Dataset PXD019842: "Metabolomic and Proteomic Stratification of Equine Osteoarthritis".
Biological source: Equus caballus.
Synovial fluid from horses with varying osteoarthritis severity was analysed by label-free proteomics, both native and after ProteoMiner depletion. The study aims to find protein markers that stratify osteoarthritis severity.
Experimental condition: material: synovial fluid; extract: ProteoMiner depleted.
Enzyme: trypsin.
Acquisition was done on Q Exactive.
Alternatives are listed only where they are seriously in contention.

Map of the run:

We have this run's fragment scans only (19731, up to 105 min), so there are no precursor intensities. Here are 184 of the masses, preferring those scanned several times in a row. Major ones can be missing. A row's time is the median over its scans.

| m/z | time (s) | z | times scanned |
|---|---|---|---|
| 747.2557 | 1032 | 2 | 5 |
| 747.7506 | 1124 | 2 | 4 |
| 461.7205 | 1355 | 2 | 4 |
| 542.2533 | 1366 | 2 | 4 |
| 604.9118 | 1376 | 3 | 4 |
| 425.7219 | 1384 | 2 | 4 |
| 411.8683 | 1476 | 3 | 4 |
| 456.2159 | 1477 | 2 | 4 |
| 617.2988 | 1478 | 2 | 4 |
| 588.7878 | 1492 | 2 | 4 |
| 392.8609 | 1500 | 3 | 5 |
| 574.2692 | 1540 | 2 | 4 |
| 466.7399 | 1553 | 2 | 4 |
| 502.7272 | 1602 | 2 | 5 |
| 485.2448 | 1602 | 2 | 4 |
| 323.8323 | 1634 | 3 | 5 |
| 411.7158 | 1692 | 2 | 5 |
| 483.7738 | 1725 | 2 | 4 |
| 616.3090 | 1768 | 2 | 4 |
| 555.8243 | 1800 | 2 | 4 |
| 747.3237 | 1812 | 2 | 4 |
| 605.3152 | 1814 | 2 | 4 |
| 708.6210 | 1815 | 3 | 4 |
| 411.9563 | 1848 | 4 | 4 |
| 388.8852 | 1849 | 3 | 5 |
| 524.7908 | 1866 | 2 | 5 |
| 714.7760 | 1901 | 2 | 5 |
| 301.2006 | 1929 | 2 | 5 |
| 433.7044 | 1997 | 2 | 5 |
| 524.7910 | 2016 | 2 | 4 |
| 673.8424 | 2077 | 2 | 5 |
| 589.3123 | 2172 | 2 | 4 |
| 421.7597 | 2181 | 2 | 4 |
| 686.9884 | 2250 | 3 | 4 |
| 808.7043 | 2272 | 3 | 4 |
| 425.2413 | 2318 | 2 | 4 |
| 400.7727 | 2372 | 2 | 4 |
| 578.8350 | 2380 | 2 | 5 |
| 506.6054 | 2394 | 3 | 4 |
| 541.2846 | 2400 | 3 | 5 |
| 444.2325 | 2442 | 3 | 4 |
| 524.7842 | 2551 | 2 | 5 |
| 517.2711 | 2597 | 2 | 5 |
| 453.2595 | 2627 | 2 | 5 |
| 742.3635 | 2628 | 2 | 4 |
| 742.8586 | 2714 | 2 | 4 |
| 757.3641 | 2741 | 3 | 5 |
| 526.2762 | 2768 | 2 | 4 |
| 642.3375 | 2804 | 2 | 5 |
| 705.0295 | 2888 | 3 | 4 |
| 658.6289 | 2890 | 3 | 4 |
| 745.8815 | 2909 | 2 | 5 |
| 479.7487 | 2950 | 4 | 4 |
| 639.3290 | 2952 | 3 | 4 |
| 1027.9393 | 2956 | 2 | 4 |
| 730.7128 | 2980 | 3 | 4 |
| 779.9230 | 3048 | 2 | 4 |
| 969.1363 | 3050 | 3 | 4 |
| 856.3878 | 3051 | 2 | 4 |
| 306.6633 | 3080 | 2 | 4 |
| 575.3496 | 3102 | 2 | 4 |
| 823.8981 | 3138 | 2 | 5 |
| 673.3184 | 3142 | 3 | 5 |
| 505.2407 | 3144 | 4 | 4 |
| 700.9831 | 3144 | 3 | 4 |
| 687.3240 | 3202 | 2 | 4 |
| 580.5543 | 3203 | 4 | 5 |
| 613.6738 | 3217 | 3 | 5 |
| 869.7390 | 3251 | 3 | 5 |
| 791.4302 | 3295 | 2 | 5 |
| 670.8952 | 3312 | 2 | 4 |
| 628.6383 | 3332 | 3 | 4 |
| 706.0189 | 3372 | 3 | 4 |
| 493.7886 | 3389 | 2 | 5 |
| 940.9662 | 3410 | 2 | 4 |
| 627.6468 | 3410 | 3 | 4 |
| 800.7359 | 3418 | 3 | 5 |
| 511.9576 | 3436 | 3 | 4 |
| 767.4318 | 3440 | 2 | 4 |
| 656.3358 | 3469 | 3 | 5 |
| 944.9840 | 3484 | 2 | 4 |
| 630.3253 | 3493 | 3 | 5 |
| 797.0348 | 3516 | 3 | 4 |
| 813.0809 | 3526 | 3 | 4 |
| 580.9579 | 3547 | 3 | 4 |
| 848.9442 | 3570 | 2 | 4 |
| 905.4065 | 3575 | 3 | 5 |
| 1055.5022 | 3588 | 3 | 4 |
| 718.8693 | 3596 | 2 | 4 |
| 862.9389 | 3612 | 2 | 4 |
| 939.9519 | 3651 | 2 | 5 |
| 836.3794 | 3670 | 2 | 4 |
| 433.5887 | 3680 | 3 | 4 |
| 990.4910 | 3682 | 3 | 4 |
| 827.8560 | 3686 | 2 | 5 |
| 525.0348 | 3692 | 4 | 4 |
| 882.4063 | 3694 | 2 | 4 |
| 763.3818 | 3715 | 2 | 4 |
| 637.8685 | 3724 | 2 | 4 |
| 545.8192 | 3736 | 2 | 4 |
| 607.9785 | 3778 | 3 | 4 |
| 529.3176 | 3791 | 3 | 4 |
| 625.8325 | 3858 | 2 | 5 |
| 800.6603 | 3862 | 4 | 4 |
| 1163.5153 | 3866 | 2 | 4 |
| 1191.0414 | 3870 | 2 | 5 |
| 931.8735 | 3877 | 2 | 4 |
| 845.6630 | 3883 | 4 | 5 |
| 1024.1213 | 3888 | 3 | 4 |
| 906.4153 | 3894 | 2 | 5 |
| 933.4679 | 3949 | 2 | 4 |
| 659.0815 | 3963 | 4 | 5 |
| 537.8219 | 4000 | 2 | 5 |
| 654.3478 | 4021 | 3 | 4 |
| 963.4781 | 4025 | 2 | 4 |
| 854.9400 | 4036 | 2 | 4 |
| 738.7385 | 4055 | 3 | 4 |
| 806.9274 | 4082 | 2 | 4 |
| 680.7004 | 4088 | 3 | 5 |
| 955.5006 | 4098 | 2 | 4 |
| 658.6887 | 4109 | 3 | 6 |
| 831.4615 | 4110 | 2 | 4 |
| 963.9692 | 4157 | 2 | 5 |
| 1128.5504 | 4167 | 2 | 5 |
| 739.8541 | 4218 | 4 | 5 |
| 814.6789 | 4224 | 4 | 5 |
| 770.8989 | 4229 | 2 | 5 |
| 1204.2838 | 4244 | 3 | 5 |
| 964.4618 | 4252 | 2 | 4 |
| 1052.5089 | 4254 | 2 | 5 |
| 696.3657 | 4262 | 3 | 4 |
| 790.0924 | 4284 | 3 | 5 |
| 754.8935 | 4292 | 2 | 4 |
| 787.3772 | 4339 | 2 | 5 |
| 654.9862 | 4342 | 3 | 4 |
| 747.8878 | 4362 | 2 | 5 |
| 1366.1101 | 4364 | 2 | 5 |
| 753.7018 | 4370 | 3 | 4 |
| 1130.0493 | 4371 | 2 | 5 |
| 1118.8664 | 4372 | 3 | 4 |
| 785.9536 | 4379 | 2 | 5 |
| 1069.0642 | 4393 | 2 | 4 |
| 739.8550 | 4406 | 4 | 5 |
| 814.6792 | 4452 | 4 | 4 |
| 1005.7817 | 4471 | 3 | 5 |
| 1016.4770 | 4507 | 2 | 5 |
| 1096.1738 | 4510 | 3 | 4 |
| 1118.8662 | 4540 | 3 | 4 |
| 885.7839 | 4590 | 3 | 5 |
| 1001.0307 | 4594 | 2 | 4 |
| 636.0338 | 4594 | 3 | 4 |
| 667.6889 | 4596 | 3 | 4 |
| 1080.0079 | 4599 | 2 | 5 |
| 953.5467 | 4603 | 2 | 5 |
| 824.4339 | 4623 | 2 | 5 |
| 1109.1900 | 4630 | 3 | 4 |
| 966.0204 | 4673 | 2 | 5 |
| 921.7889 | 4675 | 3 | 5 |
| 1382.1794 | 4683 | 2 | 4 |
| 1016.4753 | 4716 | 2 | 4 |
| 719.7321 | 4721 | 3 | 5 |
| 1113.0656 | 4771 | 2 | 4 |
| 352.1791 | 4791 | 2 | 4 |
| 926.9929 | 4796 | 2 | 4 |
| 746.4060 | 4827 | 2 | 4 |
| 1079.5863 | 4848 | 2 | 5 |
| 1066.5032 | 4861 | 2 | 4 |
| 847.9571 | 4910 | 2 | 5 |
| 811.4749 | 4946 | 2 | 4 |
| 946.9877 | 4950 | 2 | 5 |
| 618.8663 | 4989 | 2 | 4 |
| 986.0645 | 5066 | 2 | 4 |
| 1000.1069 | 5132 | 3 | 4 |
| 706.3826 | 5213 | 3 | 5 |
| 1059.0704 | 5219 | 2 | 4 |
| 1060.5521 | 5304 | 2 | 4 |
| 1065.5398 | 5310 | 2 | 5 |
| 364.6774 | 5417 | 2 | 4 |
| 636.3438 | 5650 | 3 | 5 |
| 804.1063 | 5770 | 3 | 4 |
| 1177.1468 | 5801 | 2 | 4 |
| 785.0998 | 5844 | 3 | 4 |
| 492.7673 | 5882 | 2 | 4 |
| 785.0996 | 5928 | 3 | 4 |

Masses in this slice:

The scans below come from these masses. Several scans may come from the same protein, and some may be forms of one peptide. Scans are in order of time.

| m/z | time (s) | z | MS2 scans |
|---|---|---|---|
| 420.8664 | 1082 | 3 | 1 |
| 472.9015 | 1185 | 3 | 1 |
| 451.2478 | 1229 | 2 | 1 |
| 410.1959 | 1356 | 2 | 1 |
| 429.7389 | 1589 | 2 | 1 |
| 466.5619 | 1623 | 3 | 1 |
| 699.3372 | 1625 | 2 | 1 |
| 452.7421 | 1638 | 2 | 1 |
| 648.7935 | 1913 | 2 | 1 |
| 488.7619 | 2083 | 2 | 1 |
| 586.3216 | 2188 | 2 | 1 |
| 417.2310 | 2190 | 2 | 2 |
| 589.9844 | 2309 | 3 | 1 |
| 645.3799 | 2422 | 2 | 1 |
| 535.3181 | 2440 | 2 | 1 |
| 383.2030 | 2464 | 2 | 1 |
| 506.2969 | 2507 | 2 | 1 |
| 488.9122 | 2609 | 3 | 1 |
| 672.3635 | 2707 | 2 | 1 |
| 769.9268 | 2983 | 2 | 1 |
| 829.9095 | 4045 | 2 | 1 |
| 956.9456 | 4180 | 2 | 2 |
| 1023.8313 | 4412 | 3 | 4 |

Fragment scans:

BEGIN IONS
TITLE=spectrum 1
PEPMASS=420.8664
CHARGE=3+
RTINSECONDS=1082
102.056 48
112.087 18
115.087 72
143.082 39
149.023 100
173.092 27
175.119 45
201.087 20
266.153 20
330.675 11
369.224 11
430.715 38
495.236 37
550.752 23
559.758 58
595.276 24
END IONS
Plausible peptides:
1. AAEEAEEARER (0.99)
From: Plectin (PLEC, A0A9L0RSR0)
Fragment matches: 175.119 -> y1; 266.153 -> y4++; 330.675 -> y5++; 430.715 -> y7++; 495.236 -> y8++; 559.758 -> y9++; 595.276 -> y10++; 143.082 -> b2; 550.752 -> y9-H2O++; 115.087 -> a2; 173.092 -> int(AE-CO); 201.087 -> int(AE); 102.056 -> imm. E; 112.087 -> imm. R-NH3

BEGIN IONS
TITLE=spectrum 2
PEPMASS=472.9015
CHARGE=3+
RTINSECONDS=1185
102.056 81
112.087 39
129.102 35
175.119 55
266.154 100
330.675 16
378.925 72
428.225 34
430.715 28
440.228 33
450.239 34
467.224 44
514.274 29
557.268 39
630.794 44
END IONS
Compared with scan 1, the neutral mass is about 156.11 Da heavier. Recurring here: that scan's y1, y4++, y5++ and y7++.
Plausible peptides:
1. RAAEEAEEARER (0.99)
From: Plectin (PLEC, A0A9L0RSR0)
Fragment matches: 175.119 -> y1; 266.154 -> y4++; 330.675 -> y5++; 430.715 -> y7++; 630.794 -> y11++; 428.225 -> b4; 557.268 -> b5; 514.274 -> y4-NH3; 467.224 -> precursor-NH3+++; 102.056 -> imm. E; 112.087 -> imm. R-NH3

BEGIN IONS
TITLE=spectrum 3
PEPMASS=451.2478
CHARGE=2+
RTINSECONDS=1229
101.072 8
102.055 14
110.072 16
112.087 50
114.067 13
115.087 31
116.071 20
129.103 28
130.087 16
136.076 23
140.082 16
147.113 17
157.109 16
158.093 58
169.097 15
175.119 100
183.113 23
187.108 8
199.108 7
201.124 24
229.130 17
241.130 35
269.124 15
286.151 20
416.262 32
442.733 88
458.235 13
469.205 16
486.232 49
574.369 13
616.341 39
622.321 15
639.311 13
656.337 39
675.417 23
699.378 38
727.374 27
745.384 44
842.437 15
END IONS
Plausible peptides:
1. RELEQAR (0.40)
2. REEALQR (0.10)
3. REELQAR (0.05)
4. anything else (0.45)
The fragments do not clearly separate these candidates.
Fragment matches for the first candidate: 175.119 -> y1; 616.341 -> y5; 745.384 -> y6; 286.151 -> b2; 656.337 -> b5; 727.374 -> b6; 157.109 -> y1-H2O; 158.093 -> y1-NH3; 229.130 -> y2-NH3; 486.232 -> y4-NH3; 269.124 -> b2-NH3; 639.311 -> b5-NH3; 699.378 -> a6; 442.733 -> precursor-NH3++; 101.072 -> imm. Q; 102.055 -> imm. E; 112.087 -> imm. R-NH3

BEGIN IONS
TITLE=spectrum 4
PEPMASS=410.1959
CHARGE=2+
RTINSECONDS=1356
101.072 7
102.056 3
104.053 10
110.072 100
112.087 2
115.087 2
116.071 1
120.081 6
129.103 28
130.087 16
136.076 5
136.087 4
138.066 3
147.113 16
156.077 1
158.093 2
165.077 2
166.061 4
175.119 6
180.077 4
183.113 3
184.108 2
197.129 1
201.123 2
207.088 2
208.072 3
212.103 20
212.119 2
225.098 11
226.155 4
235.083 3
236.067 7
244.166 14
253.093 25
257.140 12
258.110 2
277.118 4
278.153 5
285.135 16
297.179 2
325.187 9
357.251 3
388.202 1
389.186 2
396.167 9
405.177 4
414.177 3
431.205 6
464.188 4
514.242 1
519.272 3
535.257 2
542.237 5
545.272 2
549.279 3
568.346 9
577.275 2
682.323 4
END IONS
Plausible peptides:
1. HFQ(deam)AGMK (0.98)
From: Coagulation factor V (F5, F7DZ01)
Fragment matches: 147.113 -> y1; 278.153 -> y2; 535.257 -> y5; 682.323 -> y6; 285.135 -> b2; 414.177 -> b3; 542.237 -> b5; 129.103 -> y1-H2O; 130.087 -> y1-NH3; 388.202 -> y4-H2O; 389.186 -> y4-NH3; 396.167 -> b3-H2O; 257.140 -> a2; 514.242 -> a5; 258.110 -> int(Q(deam)AG); 277.118 -> int(FQ(deam)); 405.177 -> int(FQ(deam)AG); 104.053 -> imm. M; 110.072 -> imm. H; 120.081 -> imm. F

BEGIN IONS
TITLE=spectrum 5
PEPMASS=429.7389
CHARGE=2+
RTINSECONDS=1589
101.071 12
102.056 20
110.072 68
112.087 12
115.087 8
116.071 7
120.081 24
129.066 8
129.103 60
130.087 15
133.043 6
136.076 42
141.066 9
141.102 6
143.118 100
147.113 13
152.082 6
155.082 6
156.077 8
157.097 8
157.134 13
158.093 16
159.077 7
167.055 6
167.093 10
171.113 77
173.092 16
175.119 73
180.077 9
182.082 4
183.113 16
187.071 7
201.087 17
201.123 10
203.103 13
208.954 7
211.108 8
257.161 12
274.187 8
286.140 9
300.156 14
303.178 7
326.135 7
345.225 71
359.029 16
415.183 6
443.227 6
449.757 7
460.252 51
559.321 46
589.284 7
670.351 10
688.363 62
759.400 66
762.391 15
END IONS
Plausible peptides:
1. VAEVDAVR (0.99)
From: Plectin (PLEC, A0A9L0RSR0)
Fragment matches: 175.119 -> y1; 274.187 -> y2; 345.225 -> y3; 460.252 -> y4; 559.321 -> y5; 688.363 -> y6; 759.400 -> y7; 171.113 -> b2; 300.156 -> b3; 158.093 -> y1-NH3; 257.161 -> y2-NH3; 443.227 -> y4-NH3; 670.351 -> y6-H2O; 143.118 -> a2; 159.077 -> int(DA-CO); 173.092 -> int(AE-CO); 187.071 -> int(DA); 201.087 -> int(AE); 286.140 -> int(VDA); 415.183 -> int(AEVD); 102.056 -> imm. E; 112.087 -> imm. R-NH3

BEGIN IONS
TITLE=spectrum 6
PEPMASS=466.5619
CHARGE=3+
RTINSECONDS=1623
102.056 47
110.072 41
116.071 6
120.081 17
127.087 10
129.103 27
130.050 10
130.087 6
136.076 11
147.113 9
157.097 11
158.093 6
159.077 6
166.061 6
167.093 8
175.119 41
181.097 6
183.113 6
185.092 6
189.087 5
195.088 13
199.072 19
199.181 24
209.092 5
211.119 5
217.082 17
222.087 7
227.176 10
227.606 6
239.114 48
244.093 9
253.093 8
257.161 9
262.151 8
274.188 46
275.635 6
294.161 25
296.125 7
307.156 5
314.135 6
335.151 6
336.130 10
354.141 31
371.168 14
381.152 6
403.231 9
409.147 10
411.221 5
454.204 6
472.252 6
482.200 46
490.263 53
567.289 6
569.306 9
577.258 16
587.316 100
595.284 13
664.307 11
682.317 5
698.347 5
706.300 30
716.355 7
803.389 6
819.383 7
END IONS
Plausible peptides:
1. THDQLSEPSEVR (0.99)
From: Plectin (PLEC, A0A9L0RSR0)
Fragment matches: 175.119 -> y1; 274.188 -> y2; 403.231 -> y3; 490.263 -> y4; 587.316 -> y5; 294.161 -> y5++; 716.355 -> y6; 803.389 -> y7; 239.114 -> b2; 354.141 -> b3; 482.200 -> b4; 595.284 -> b5; 682.317 -> b6; 158.093 -> y1-NH3; 257.161 -> y2-NH3; 472.252 -> y4-H2O; 569.306 -> y5-H2O; 698.347 -> y6-H2O; 336.130 -> b3-H2O; 664.307 -> b6-H2O; 211.119 -> a2; 454.204 -> a4; 567.289 -> a5; 157.097 -> int(PS-CO); 185.092 -> int(PS); 189.087 -> int(SE-CO); 199.072 -> int(SE-H2O); 217.082 -> int(SE); 244.093 -> int(DQ); 253.093 -> int(HD); 296.125 -> int(SEP-H2O); 314.135 -> int(SEP); 381.152 -> int(HDQ); 102.056 -> imm. E; 110.072 -> imm. H

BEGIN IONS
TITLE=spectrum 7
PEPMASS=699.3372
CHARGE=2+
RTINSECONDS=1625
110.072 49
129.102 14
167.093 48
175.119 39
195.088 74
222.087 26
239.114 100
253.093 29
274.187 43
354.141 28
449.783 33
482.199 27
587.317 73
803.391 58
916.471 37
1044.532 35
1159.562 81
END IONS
The same neutral mass as scan 6, at another charge and at about the same time. The peaks in common include that scan's b2, b3, b4, y1, y2, y5 and y7.
Plausible peptides:
1. THDQLSEPSEVR (0.99)
From: Plectin (PLEC, A0A9L0RSR0)
Fragment matches: 175.119 -> y1; 274.187 -> y2; 587.317 -> y5; 803.391 -> y7; 916.471 -> y8; 1044.532 -> y9; 1159.562 -> y10; 239.114 -> b2; 354.141 -> b3; 482.199 -> b4; 253.093 -> int(HD); 110.072 -> imm. H

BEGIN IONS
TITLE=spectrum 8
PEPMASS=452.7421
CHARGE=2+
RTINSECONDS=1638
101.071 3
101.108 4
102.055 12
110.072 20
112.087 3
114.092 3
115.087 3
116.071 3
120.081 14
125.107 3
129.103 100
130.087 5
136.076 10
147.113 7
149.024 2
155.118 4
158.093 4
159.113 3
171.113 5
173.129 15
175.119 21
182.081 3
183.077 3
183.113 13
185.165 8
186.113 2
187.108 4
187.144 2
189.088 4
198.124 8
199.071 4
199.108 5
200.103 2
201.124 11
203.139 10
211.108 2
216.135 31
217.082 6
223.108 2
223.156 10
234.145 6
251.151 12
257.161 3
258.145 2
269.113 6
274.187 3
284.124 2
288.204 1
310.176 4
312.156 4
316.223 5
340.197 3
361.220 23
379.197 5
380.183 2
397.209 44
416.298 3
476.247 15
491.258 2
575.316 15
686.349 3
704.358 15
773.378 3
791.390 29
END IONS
Plausible peptides:
1. LSEVDSVR (0.99)
From: Plectin (PLEC, A0A9L0RSR0)
Fragment matches: 175.119 -> y1; 274.187 -> y2; 361.220 -> y3; 476.247 -> y4; 575.316 -> y5; 704.358 -> y6; 791.390 -> y7; 201.124 -> b2; 158.093 -> y1-NH3; 257.161 -> y2-NH3; 686.349 -> y6-H2O; 773.378 -> y7-H2O; 183.113 -> b2-H2O; 312.156 -> b3-H2O; 173.129 -> a2; 102.055 -> imm. E; 112.087 -> imm. R-NH3

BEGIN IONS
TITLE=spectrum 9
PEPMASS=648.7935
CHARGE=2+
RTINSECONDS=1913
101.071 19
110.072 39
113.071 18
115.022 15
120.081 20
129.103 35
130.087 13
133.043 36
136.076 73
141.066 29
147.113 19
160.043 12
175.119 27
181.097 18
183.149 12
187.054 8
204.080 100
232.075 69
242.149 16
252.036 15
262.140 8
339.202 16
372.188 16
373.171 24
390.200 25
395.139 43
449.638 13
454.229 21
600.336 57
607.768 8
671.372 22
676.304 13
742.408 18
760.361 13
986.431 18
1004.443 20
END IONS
Plausible peptides:
1. C(cam)AYC(cam)AAPIQDK (0.99)
From: Leupaxin (LPXN, A0A9L0RPQ6)
Fragment matches: 147.113 -> y1; 262.140 -> y2; 390.200 -> y3; 600.336 -> y5; 671.372 -> y6; 742.408 -> y7; 232.075 -> b2; 395.139 -> b3; 129.103 -> y1-H2O; 130.087 -> y1-NH3; 372.188 -> y3-H2O; 373.171 -> y3-NH3; 133.043 -> a1; 204.080 -> a2; 242.149 -> int(IQ); 339.202 -> int(PIQ); 454.229 -> int(PIQD); 101.071 -> imm. Q; 136.076 -> imm. Y

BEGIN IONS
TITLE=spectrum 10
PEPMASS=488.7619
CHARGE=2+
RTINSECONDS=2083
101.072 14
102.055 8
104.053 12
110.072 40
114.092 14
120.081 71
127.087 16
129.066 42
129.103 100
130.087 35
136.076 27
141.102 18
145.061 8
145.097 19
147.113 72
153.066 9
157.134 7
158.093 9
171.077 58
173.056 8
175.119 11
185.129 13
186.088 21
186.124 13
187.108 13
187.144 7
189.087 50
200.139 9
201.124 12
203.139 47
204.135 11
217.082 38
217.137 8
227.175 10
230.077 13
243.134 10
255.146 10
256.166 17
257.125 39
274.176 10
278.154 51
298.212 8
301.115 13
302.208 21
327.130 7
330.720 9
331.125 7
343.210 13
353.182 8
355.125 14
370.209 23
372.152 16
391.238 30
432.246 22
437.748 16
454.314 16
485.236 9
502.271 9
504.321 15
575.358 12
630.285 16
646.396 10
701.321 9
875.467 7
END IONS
Plausible peptides:
1. TDNAAIIMK (0.99)
From: Glia maturation factor gamma (GMFG, A0A3Q2HNJ9)
Fragment matches: 147.113 -> y1; 278.154 -> y2; 391.238 -> y3; 504.321 -> y4; 575.358 -> y5; 646.396 -> y6; 875.467 -> y8; 217.082 -> b2; 331.125 -> b3; 129.103 -> y1-H2O; 130.087 -> y1-NH3; 189.087 -> a2; 256.166 -> int(AAI); 257.125 -> int(NAA); 298.212 -> int(AII); 301.115 -> int(DNA); 370.209 -> int(NAAI); 372.152 -> int(DNAA); 104.053 -> imm. M

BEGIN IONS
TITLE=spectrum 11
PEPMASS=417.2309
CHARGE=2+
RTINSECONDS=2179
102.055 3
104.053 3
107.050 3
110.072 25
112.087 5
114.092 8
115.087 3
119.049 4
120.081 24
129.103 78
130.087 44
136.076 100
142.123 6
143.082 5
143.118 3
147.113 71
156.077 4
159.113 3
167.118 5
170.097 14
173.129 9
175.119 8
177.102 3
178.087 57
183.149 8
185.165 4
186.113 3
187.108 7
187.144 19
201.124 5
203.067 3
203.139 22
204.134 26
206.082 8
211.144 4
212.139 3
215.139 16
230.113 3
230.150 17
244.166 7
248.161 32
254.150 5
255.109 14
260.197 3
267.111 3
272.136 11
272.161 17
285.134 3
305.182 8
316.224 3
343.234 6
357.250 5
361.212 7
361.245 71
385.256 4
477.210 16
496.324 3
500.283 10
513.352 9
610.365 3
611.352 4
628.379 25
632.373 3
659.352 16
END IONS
Plausible peptides:
1. KTSC(cam)PIK (0.95)
From: protein-tyrosine-phosphatase (PTPRB, A0A3Q2GSG1)
Fragment matches: 147.113 -> y1; 260.197 -> y2; 357.250 -> y3; 230.150 -> b2; 477.210 -> b4; 129.103 -> y1-H2O; 130.087 -> y1-NH3; 212.139 -> b2-H2O

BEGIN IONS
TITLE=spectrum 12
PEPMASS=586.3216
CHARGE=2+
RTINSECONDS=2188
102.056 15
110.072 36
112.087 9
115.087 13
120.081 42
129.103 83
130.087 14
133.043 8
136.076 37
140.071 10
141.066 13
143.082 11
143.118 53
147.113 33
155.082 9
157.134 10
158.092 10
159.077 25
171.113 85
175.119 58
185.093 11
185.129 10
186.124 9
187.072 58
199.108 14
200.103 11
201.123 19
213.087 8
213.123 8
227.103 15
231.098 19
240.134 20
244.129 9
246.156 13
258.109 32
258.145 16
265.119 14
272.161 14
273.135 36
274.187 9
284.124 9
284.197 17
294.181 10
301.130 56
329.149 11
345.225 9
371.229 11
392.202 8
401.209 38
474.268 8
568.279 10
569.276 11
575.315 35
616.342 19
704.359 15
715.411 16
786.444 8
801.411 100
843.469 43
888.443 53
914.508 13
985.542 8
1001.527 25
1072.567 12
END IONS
Plausible peptides:
1. VALSPETEVAR (0.99)
From: Microtubule-associated protein (MAP4, A0A3Q2LJQ0)
Fragment matches: 175.119 -> y1; 246.156 -> y2; 345.225 -> y3; 474.268 -> y4; 575.315 -> y5; 704.359 -> y6; 801.411 -> y7; 401.209 -> y7++; 888.443 -> y8; 1001.527 -> y9; 1072.567 -> y10; 171.113 -> b2; 284.197 -> b3; 371.229 -> b4; 158.092 -> y1-NH3; 392.202 -> y7-H2O++; 143.118 -> a2; 272.161 -> int(ALS); 102.056 -> imm. E; 112.087 -> imm. R-NH3

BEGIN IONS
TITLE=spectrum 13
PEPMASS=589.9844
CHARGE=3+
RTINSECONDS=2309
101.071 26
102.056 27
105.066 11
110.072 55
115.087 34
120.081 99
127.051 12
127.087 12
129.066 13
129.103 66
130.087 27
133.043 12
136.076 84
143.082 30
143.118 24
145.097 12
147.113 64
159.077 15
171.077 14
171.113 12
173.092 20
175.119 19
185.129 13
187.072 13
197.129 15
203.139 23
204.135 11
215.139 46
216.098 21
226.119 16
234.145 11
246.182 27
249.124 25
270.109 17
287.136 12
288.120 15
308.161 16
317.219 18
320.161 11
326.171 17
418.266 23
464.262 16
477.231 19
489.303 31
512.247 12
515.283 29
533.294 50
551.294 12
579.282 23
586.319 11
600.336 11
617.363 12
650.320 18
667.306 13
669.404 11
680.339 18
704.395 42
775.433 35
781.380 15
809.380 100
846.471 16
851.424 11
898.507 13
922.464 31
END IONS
Plausible peptides:
1. AALAHSEEIAASQATAVK (0.90)
From: Plectin (PLEC, A0A9L0RSR0)
Fragment matches: 147.113 -> y1; 246.182 -> y2; 317.219 -> y3; 418.266 -> y4; 489.303 -> y5; 617.363 -> y6; 704.395 -> y7; 775.433 -> y8; 846.471 -> y9; 143.082 -> b2; 464.262 -> b5; 551.294 -> b6; 680.339 -> b7; 809.380 -> b8; 922.464 -> b9; 129.103 -> y1-H2O; 130.087 -> y1-NH3; 600.336 -> y6-NH3; 115.087 -> a2; 781.380 -> a8; 287.136 -> int(ASQ); 101.071 -> imm. Q; 102.056 -> imm. E; 110.072 -> imm. H

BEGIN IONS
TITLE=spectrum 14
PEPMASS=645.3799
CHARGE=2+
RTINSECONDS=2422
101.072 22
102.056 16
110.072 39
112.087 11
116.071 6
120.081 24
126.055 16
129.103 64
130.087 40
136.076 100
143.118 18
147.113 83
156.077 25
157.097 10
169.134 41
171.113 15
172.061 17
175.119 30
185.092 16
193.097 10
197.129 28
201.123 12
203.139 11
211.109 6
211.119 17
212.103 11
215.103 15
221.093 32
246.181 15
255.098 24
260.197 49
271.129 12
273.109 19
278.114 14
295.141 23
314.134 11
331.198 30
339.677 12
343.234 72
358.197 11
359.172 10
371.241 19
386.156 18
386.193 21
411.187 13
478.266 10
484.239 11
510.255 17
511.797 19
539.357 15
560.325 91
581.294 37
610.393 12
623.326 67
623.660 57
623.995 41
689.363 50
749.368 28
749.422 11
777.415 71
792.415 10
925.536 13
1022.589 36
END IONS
Plausible peptides:
1. VAPPSEVAPVPVK (0.99)
From: Microtubule-associated protein (MAP4, A0A3Q2LJQ0)
Fragment matches: 147.113 -> y1; 246.181 -> y2; 343.234 -> y3; 539.357 -> y5; 610.393 -> y6; 925.536 -> y9; 1022.589 -> y10; 511.797 -> y10++; 560.325 -> y11++; 171.113 -> b2; 581.294 -> b6; 129.103 -> y1-H2O; 130.087 -> y1-NH3; 143.118 -> a2; 314.134 -> int(PSE); 411.187 -> int(PPSE); 484.239 -> int(PSEVA); 510.255 -> int(PPSEV); 102.056 -> imm. E

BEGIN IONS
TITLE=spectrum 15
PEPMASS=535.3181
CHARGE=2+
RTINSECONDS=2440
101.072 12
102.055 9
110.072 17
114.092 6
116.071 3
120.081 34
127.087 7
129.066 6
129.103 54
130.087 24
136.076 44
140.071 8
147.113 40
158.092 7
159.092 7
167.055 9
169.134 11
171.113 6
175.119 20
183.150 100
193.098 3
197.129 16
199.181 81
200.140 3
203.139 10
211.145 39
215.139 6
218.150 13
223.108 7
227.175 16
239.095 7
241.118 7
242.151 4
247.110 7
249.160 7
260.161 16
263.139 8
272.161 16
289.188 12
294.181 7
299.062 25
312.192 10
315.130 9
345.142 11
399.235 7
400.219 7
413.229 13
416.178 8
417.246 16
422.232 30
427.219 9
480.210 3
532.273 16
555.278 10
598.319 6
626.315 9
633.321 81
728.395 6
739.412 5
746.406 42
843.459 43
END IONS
Plausible peptides:
1. LLPLTDQAAK (0.99)
From: Plectin (PLEC, A0A9L0RSR0)
Fragment matches: 147.113 -> y1; 218.150 -> y2; 289.188 -> y3; 417.246 -> y4; 532.273 -> y5; 633.321 -> y6; 746.406 -> y7; 843.459 -> y8; 422.232 -> y8++; 227.175 -> b2; 129.103 -> y1-H2O; 130.087 -> y1-NH3; 200.140 -> y2-H2O; 272.161 -> y3-NH3; 399.235 -> y4-H2O; 400.219 -> y4-NH3; 728.395 -> y7-H2O; 413.229 -> y8-H2O++; 199.181 -> a2; 183.150 -> int(LP-CO); 197.129 -> int(LT-H2O); 211.145 -> int(LP); 215.139 -> int(LT); 294.181 -> int(PLT-H2O); 312.192 -> int(PLT); 315.130 -> int(DQA); 345.142 -> int(TDQ); 416.178 -> int(TDQA); 427.219 -> int(PLTD); 555.278 -> int(PLTDQ); 626.315 -> int(PLTDQA); 101.072 -> imm. Q

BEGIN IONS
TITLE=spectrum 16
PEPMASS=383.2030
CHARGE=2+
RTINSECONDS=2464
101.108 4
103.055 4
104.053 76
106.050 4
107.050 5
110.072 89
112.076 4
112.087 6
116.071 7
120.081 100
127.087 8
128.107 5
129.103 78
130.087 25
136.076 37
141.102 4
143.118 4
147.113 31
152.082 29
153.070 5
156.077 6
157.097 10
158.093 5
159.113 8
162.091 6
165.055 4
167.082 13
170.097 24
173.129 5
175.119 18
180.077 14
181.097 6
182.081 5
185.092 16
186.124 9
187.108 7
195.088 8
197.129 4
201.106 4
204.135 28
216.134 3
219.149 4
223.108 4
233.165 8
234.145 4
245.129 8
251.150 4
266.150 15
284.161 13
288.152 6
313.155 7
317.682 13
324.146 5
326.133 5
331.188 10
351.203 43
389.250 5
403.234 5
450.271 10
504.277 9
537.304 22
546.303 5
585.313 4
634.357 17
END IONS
Plausible peptides:
1. MPSVFGK (0.99)
From: EH domain containing 2 (EHD2, A0A9L0RQ67)
Fragment matches: 147.113 -> y1; 204.135 -> y2; 351.203 -> y3; 450.271 -> y4; 537.304 -> y5; 634.357 -> y6; 317.682 -> y6++; 129.103 -> y1-H2O; 130.087 -> y1-NH3; 186.124 -> y2-H2O; 187.108 -> y2-NH3; 201.106 -> a2; 266.150 -> int(PSV-H2O); 284.161 -> int(PSV); 101.108 -> imm. K; 104.053 -> imm. M; 120.081 -> imm. F

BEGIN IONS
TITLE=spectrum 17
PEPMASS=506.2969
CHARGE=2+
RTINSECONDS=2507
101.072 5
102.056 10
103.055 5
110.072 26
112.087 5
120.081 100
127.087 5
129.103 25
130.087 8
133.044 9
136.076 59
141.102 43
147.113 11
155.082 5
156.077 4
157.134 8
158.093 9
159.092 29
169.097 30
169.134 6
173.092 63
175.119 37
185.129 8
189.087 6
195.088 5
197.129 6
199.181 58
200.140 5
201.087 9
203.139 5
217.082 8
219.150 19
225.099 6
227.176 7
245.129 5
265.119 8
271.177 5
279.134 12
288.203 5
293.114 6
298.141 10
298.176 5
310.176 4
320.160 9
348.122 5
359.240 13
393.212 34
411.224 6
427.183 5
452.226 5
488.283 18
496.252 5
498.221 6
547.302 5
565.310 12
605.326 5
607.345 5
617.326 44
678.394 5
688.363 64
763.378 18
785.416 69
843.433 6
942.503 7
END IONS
Plausible peptides:
1. LIPAEEALR (0.99)
From: Plectin (PLEC, A0A9L0RSR0)
Fragment matches: 175.119 -> y1; 288.203 -> y2; 359.240 -> y3; 488.283 -> y4; 617.326 -> y5; 688.363 -> y6; 785.416 -> y7; 393.212 -> y7++; 227.176 -> b2; 158.093 -> y1-NH3; 271.177 -> y2-NH3; 199.181 -> a2; 298.141 -> int(PAE); 411.224 -> int(IPAE); 427.183 -> int(PAEE); 498.221 -> int(PAEEA); 102.056 -> imm. E; 112.087 -> imm. R-NH3

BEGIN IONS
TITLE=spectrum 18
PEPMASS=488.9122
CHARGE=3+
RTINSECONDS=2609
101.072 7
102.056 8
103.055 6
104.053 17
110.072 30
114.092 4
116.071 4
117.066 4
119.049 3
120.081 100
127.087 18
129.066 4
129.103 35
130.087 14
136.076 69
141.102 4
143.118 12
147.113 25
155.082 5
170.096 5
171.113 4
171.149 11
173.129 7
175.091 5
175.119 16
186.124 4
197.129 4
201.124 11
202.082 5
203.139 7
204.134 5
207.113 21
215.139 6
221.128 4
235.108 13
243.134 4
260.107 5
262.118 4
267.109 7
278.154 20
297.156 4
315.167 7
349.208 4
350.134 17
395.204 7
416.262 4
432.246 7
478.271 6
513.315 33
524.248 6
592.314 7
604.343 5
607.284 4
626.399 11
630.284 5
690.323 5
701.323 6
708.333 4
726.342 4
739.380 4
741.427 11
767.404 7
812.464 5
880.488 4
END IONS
Plausible peptides:
1. SGIHETTFNSIMK (0.99)
From: a variant or close relative of Actin, cytoplasmic 1 (ACTB, P60708)
Fragment matches: 147.113 -> y1; 278.154 -> y2; 478.271 -> y4; 592.314 -> y5; 739.380 -> y6; 395.204 -> b4; 524.248 -> b5; 726.342 -> b7; 129.103 -> y1-H2O; 130.087 -> y1-NH3; 607.284 -> b6-H2O; 708.333 -> b7-H2O; 117.066 -> a2; 297.156 -> int(NSI-H2O); 315.167 -> int(NSI); 102.056 -> imm. E; 104.053 -> imm. M; 110.072 -> imm. H; 120.081 -> imm. F

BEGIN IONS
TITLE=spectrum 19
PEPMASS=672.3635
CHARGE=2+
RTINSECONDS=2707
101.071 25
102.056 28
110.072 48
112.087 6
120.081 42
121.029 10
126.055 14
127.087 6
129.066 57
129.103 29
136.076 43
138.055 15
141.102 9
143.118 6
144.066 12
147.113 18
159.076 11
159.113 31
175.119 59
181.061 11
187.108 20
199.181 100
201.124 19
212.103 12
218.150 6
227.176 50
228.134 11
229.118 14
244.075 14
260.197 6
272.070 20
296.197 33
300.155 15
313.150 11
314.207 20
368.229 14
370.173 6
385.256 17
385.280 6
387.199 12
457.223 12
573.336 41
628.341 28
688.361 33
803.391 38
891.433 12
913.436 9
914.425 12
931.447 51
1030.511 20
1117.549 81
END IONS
Plausible peptides:
1. ILSVQDDTSPLR (0.99)
From: Leupaxin (LPXN, A0A9L0RPQ6)
Fragment matches: 175.119 -> y1; 385.256 -> y3; 573.336 -> y5; 688.361 -> y6; 803.391 -> y7; 931.447 -> y8; 1030.511 -> y9; 1117.549 -> y10; 227.176 -> b2; 314.207 -> b3; 368.229 -> y3-NH3; 913.436 -> y8-H2O; 914.425 -> y8-NH3; 457.223 -> y8-H2O++; 296.197 -> b3-H2O; 199.181 -> a2; 159.113 -> int(SV-CO); 187.108 -> int(SV); 201.124 -> int(LS); 228.134 -> int(VQ); 101.071 -> imm. Q; 112.087 -> imm. R-NH3

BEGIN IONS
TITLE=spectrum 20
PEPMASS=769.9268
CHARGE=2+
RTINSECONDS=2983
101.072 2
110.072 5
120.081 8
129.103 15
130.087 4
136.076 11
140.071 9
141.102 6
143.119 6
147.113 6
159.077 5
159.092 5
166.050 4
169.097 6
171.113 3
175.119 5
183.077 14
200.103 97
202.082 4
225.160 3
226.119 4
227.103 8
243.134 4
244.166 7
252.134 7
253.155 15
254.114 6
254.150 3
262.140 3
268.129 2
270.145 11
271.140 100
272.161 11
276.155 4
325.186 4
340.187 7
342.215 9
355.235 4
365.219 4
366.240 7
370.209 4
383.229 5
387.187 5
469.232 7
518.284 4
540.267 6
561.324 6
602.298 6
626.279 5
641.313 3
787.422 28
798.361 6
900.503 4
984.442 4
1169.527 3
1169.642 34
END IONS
Plausible peptides:
1. AQAVPATLPELEATK (0.99)
From: Plectin (PLEC, A0A9L0RSR0)
Fragment matches: 147.113 -> y1; 561.324 -> y5; 787.422 -> y7; 900.503 -> y8; 1169.642 -> y11; 200.103 -> b2; 271.140 -> b3; 370.209 -> b4; 129.103 -> y1-H2O; 130.087 -> y1-NH3; 183.077 -> b2-NH3; 254.114 -> b3-NH3; 342.215 -> a4; 141.102 -> int(PA-CO); 143.119 -> int(AV-CO); 169.097 -> int(PA); 171.113 -> int(AV); 227.103 -> int(PE); 243.134 -> int(EL); 252.134 -> int(PAT-H2O); 270.145 -> int(PAT); 340.187 -> int(LPE); 383.229 -> int(PATL); 469.232 -> int(PELE); 540.267 -> int(PELEA); 641.313 -> int(PELEAT); 101.072 -> imm. Q

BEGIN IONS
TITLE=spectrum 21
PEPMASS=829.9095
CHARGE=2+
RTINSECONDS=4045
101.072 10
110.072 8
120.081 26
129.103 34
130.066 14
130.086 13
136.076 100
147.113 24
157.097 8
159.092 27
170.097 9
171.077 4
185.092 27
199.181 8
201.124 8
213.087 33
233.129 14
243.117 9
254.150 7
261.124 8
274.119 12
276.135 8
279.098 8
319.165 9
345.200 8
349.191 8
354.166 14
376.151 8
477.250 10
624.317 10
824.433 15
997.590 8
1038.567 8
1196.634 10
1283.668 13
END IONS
Plausible peptides:
1. DPYSGTTISLFQAMK (0.99)
From: Plectin (PLEC, A0A9L0RSR0)
Fragment matches: 147.113 -> y1; 349.191 -> y3; 477.250 -> y4; 624.317 -> y5; 824.433 -> y7; 1038.567 -> y9; 1196.634 -> y11; 1283.668 -> y12; 213.087 -> b2; 376.151 -> b3; 129.103 -> y1-H2O; 130.086 -> y1-NH3; 261.124 -> y2-NH3; 185.092 -> a2; 201.124 -> int(IS); 276.135 -> int(FQ); 101.072 -> imm. Q; 120.081 -> imm. F; 136.076 -> imm. Y

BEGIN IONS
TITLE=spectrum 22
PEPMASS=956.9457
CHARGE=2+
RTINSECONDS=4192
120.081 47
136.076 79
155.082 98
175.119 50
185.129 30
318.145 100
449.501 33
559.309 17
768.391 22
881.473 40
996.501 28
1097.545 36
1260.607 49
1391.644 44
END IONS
Plausible peptides:
1. GFPGYMYTDLSTIYER (0.90)
From: Vacuolar proton pump subunit B (ATP6V1B2, F6Y4J0)
Fragment matches: 175.119 -> y1; 768.391 -> y6; 881.473 -> y7; 996.501 -> y8; 1097.545 -> y9; 1260.607 -> y10; 1391.644 -> y11; 155.082 -> int(PG); 318.145 -> int(PGY); 120.081 -> imm. F; 136.076 -> imm. Y

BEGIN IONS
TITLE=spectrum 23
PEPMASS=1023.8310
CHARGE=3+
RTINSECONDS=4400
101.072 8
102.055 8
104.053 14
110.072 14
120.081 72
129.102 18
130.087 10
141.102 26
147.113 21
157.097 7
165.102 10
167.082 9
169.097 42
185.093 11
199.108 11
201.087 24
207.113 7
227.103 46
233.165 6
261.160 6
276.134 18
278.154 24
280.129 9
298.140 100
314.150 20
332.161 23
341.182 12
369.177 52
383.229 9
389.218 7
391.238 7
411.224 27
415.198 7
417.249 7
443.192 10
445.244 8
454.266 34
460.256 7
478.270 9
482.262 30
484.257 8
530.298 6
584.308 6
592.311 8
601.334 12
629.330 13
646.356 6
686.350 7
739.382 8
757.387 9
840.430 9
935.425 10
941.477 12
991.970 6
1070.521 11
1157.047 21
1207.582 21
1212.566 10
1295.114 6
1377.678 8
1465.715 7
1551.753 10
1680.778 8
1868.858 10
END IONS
Against scan 18, this peptide measures about 1604.76 Da heavier. Shared peaks include scan 18's y1, y2, y4, y5 and y6.
Plausible peptides:
1. APEALFQPSFLGMESSGIHETTFNSIMK (0.99)
From: a variant or close relative of Actin, cytoplasmic 1 (ACTB, P60708)
Fragment matches: 147.113 -> y1; 278.154 -> y2; 391.238 -> y3; 478.270 -> y4; 592.311 -> y5; 739.382 -> y6; 840.430 -> y7; 1070.521 -> y9; 1207.582 -> y10; 1377.678 -> y12; 1551.753 -> y14; 1680.778 -> y15; 1868.858 -> y17; 1157.047 -> y21++; 169.097 -> b2; 298.140 -> b3; 369.177 -> b4; 482.262 -> b5; 629.330 -> b6; 757.387 -> b7; 941.477 -> b9; 129.102 -> y1-H2O; 130.087 -> y1-NH3; 460.256 -> y4-H2O; 1212.566 -> y22-NH3++; 280.129 -> b3-H2O; 991.970 -> b19-NH3++; 141.102 -> a2; 341.182 -> a4; 454.266 -> a5; 601.334 -> a6; 157.097 -> int(PS-CO); 167.082 -> int(PS-H2O); 185.093 -> int(PS); 199.108 -> int(PE-CO); 201.087 -> int(EA); 227.103 -> int(PE); 233.165 -> int(LF-CO); 261.160 -> int(LF); 276.134 -> int(FQ); 314.150 -> int(PSF-H2O); 332.161 -> int(PSF); 389.218 -> int(LFQ); 411.224 -> int(PEAL); 445.244 -> int(PSFL); 686.350 -> int(PEALFQ); 101.072 -> imm. Q; 102.055 -> imm. E; 104.053 -> imm. M; 110.072 -> imm. H; 120.081 -> imm. F

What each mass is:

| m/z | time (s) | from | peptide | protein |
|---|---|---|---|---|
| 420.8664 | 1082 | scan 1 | AAEEAEEARER | PLEC |
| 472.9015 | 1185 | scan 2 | RAAEEAEEARER | PLEC |
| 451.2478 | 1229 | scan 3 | RELEQAR (only a guess) | - |
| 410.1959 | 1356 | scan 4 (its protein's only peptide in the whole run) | HFQ(deam)AGMK | Coagulation factor V (F7DZ01) (rests on one peptide) |
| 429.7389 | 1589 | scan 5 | VAEVDAVR | PLEC |
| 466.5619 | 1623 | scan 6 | THDQLSEPSEVR | PLEC |
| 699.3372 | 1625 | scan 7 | THDQLSEPSEVR | PLEC |
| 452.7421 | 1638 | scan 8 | LSEVDSVR | PLEC |
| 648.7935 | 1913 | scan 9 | C(cam)AYC(cam)AAPIQDK | LPXN |
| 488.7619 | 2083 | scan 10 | TDNAAIIMK | GMFG |
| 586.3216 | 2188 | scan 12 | VALSPETEVAR | MAP4 |
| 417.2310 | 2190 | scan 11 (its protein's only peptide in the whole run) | KTSC(cam)PIK | PTPRB (rests on one peptide) |
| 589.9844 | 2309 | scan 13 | AALAHSEEIAASQATAVK | PLEC |
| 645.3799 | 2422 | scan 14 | VAPPSEVAPVPVK | MAP4 |
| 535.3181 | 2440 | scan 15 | LLPLTDQAAK | PLEC |
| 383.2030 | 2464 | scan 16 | MPSVFGK | EHD2 |
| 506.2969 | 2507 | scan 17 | LIPAEEALR | PLEC |
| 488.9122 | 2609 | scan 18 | SGIHETTFNSIMK | a variant or close relative of ACTB |
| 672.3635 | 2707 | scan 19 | ILSVQDDTSPLR | LPXN |
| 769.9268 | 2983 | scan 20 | AQAVPATLPELEATK | PLEC |
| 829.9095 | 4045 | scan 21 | DPYSGTTISLFQAMK | PLEC |
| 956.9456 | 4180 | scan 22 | GFPGYMYTDLSTIYER | ATP6V1B2 |
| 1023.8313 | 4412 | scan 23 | APEALFQPSFLGMESSGIHETTFNSIMK | a variant or close relative of ACTB |

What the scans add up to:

- Scans 1, 2, 5, 6, 7, 8, 13, 15, 17, 20 and 21: 10 peptides of Plectin (PLEC, A0A9L0RSR0). These scans cover residues 1345-1359, 2318-2329, 2837-2854, 3111-3120, 3240-3247, 3571-3578, 3668-3682, 4020-4028 and 4063-4074 of its 4777 residues.
- Scans 9 and 19: 2 peptides of Leupaxin (LPXN, A0A9L0RPQ6). These scans cover residues 55-66 and 220-230 of its 395 residues.
- Scans 12 and 14: 2 peptides of Microtubule-associated protein (MAP4, A0A3Q2LJQ0). These scans cover residues 478-488 and 526-538 of its 2221 residues.
- Scans 18 and 23: 2 peptides of Actin, cytoplasmic 1 (ACTB, P60708) or of its close relatives.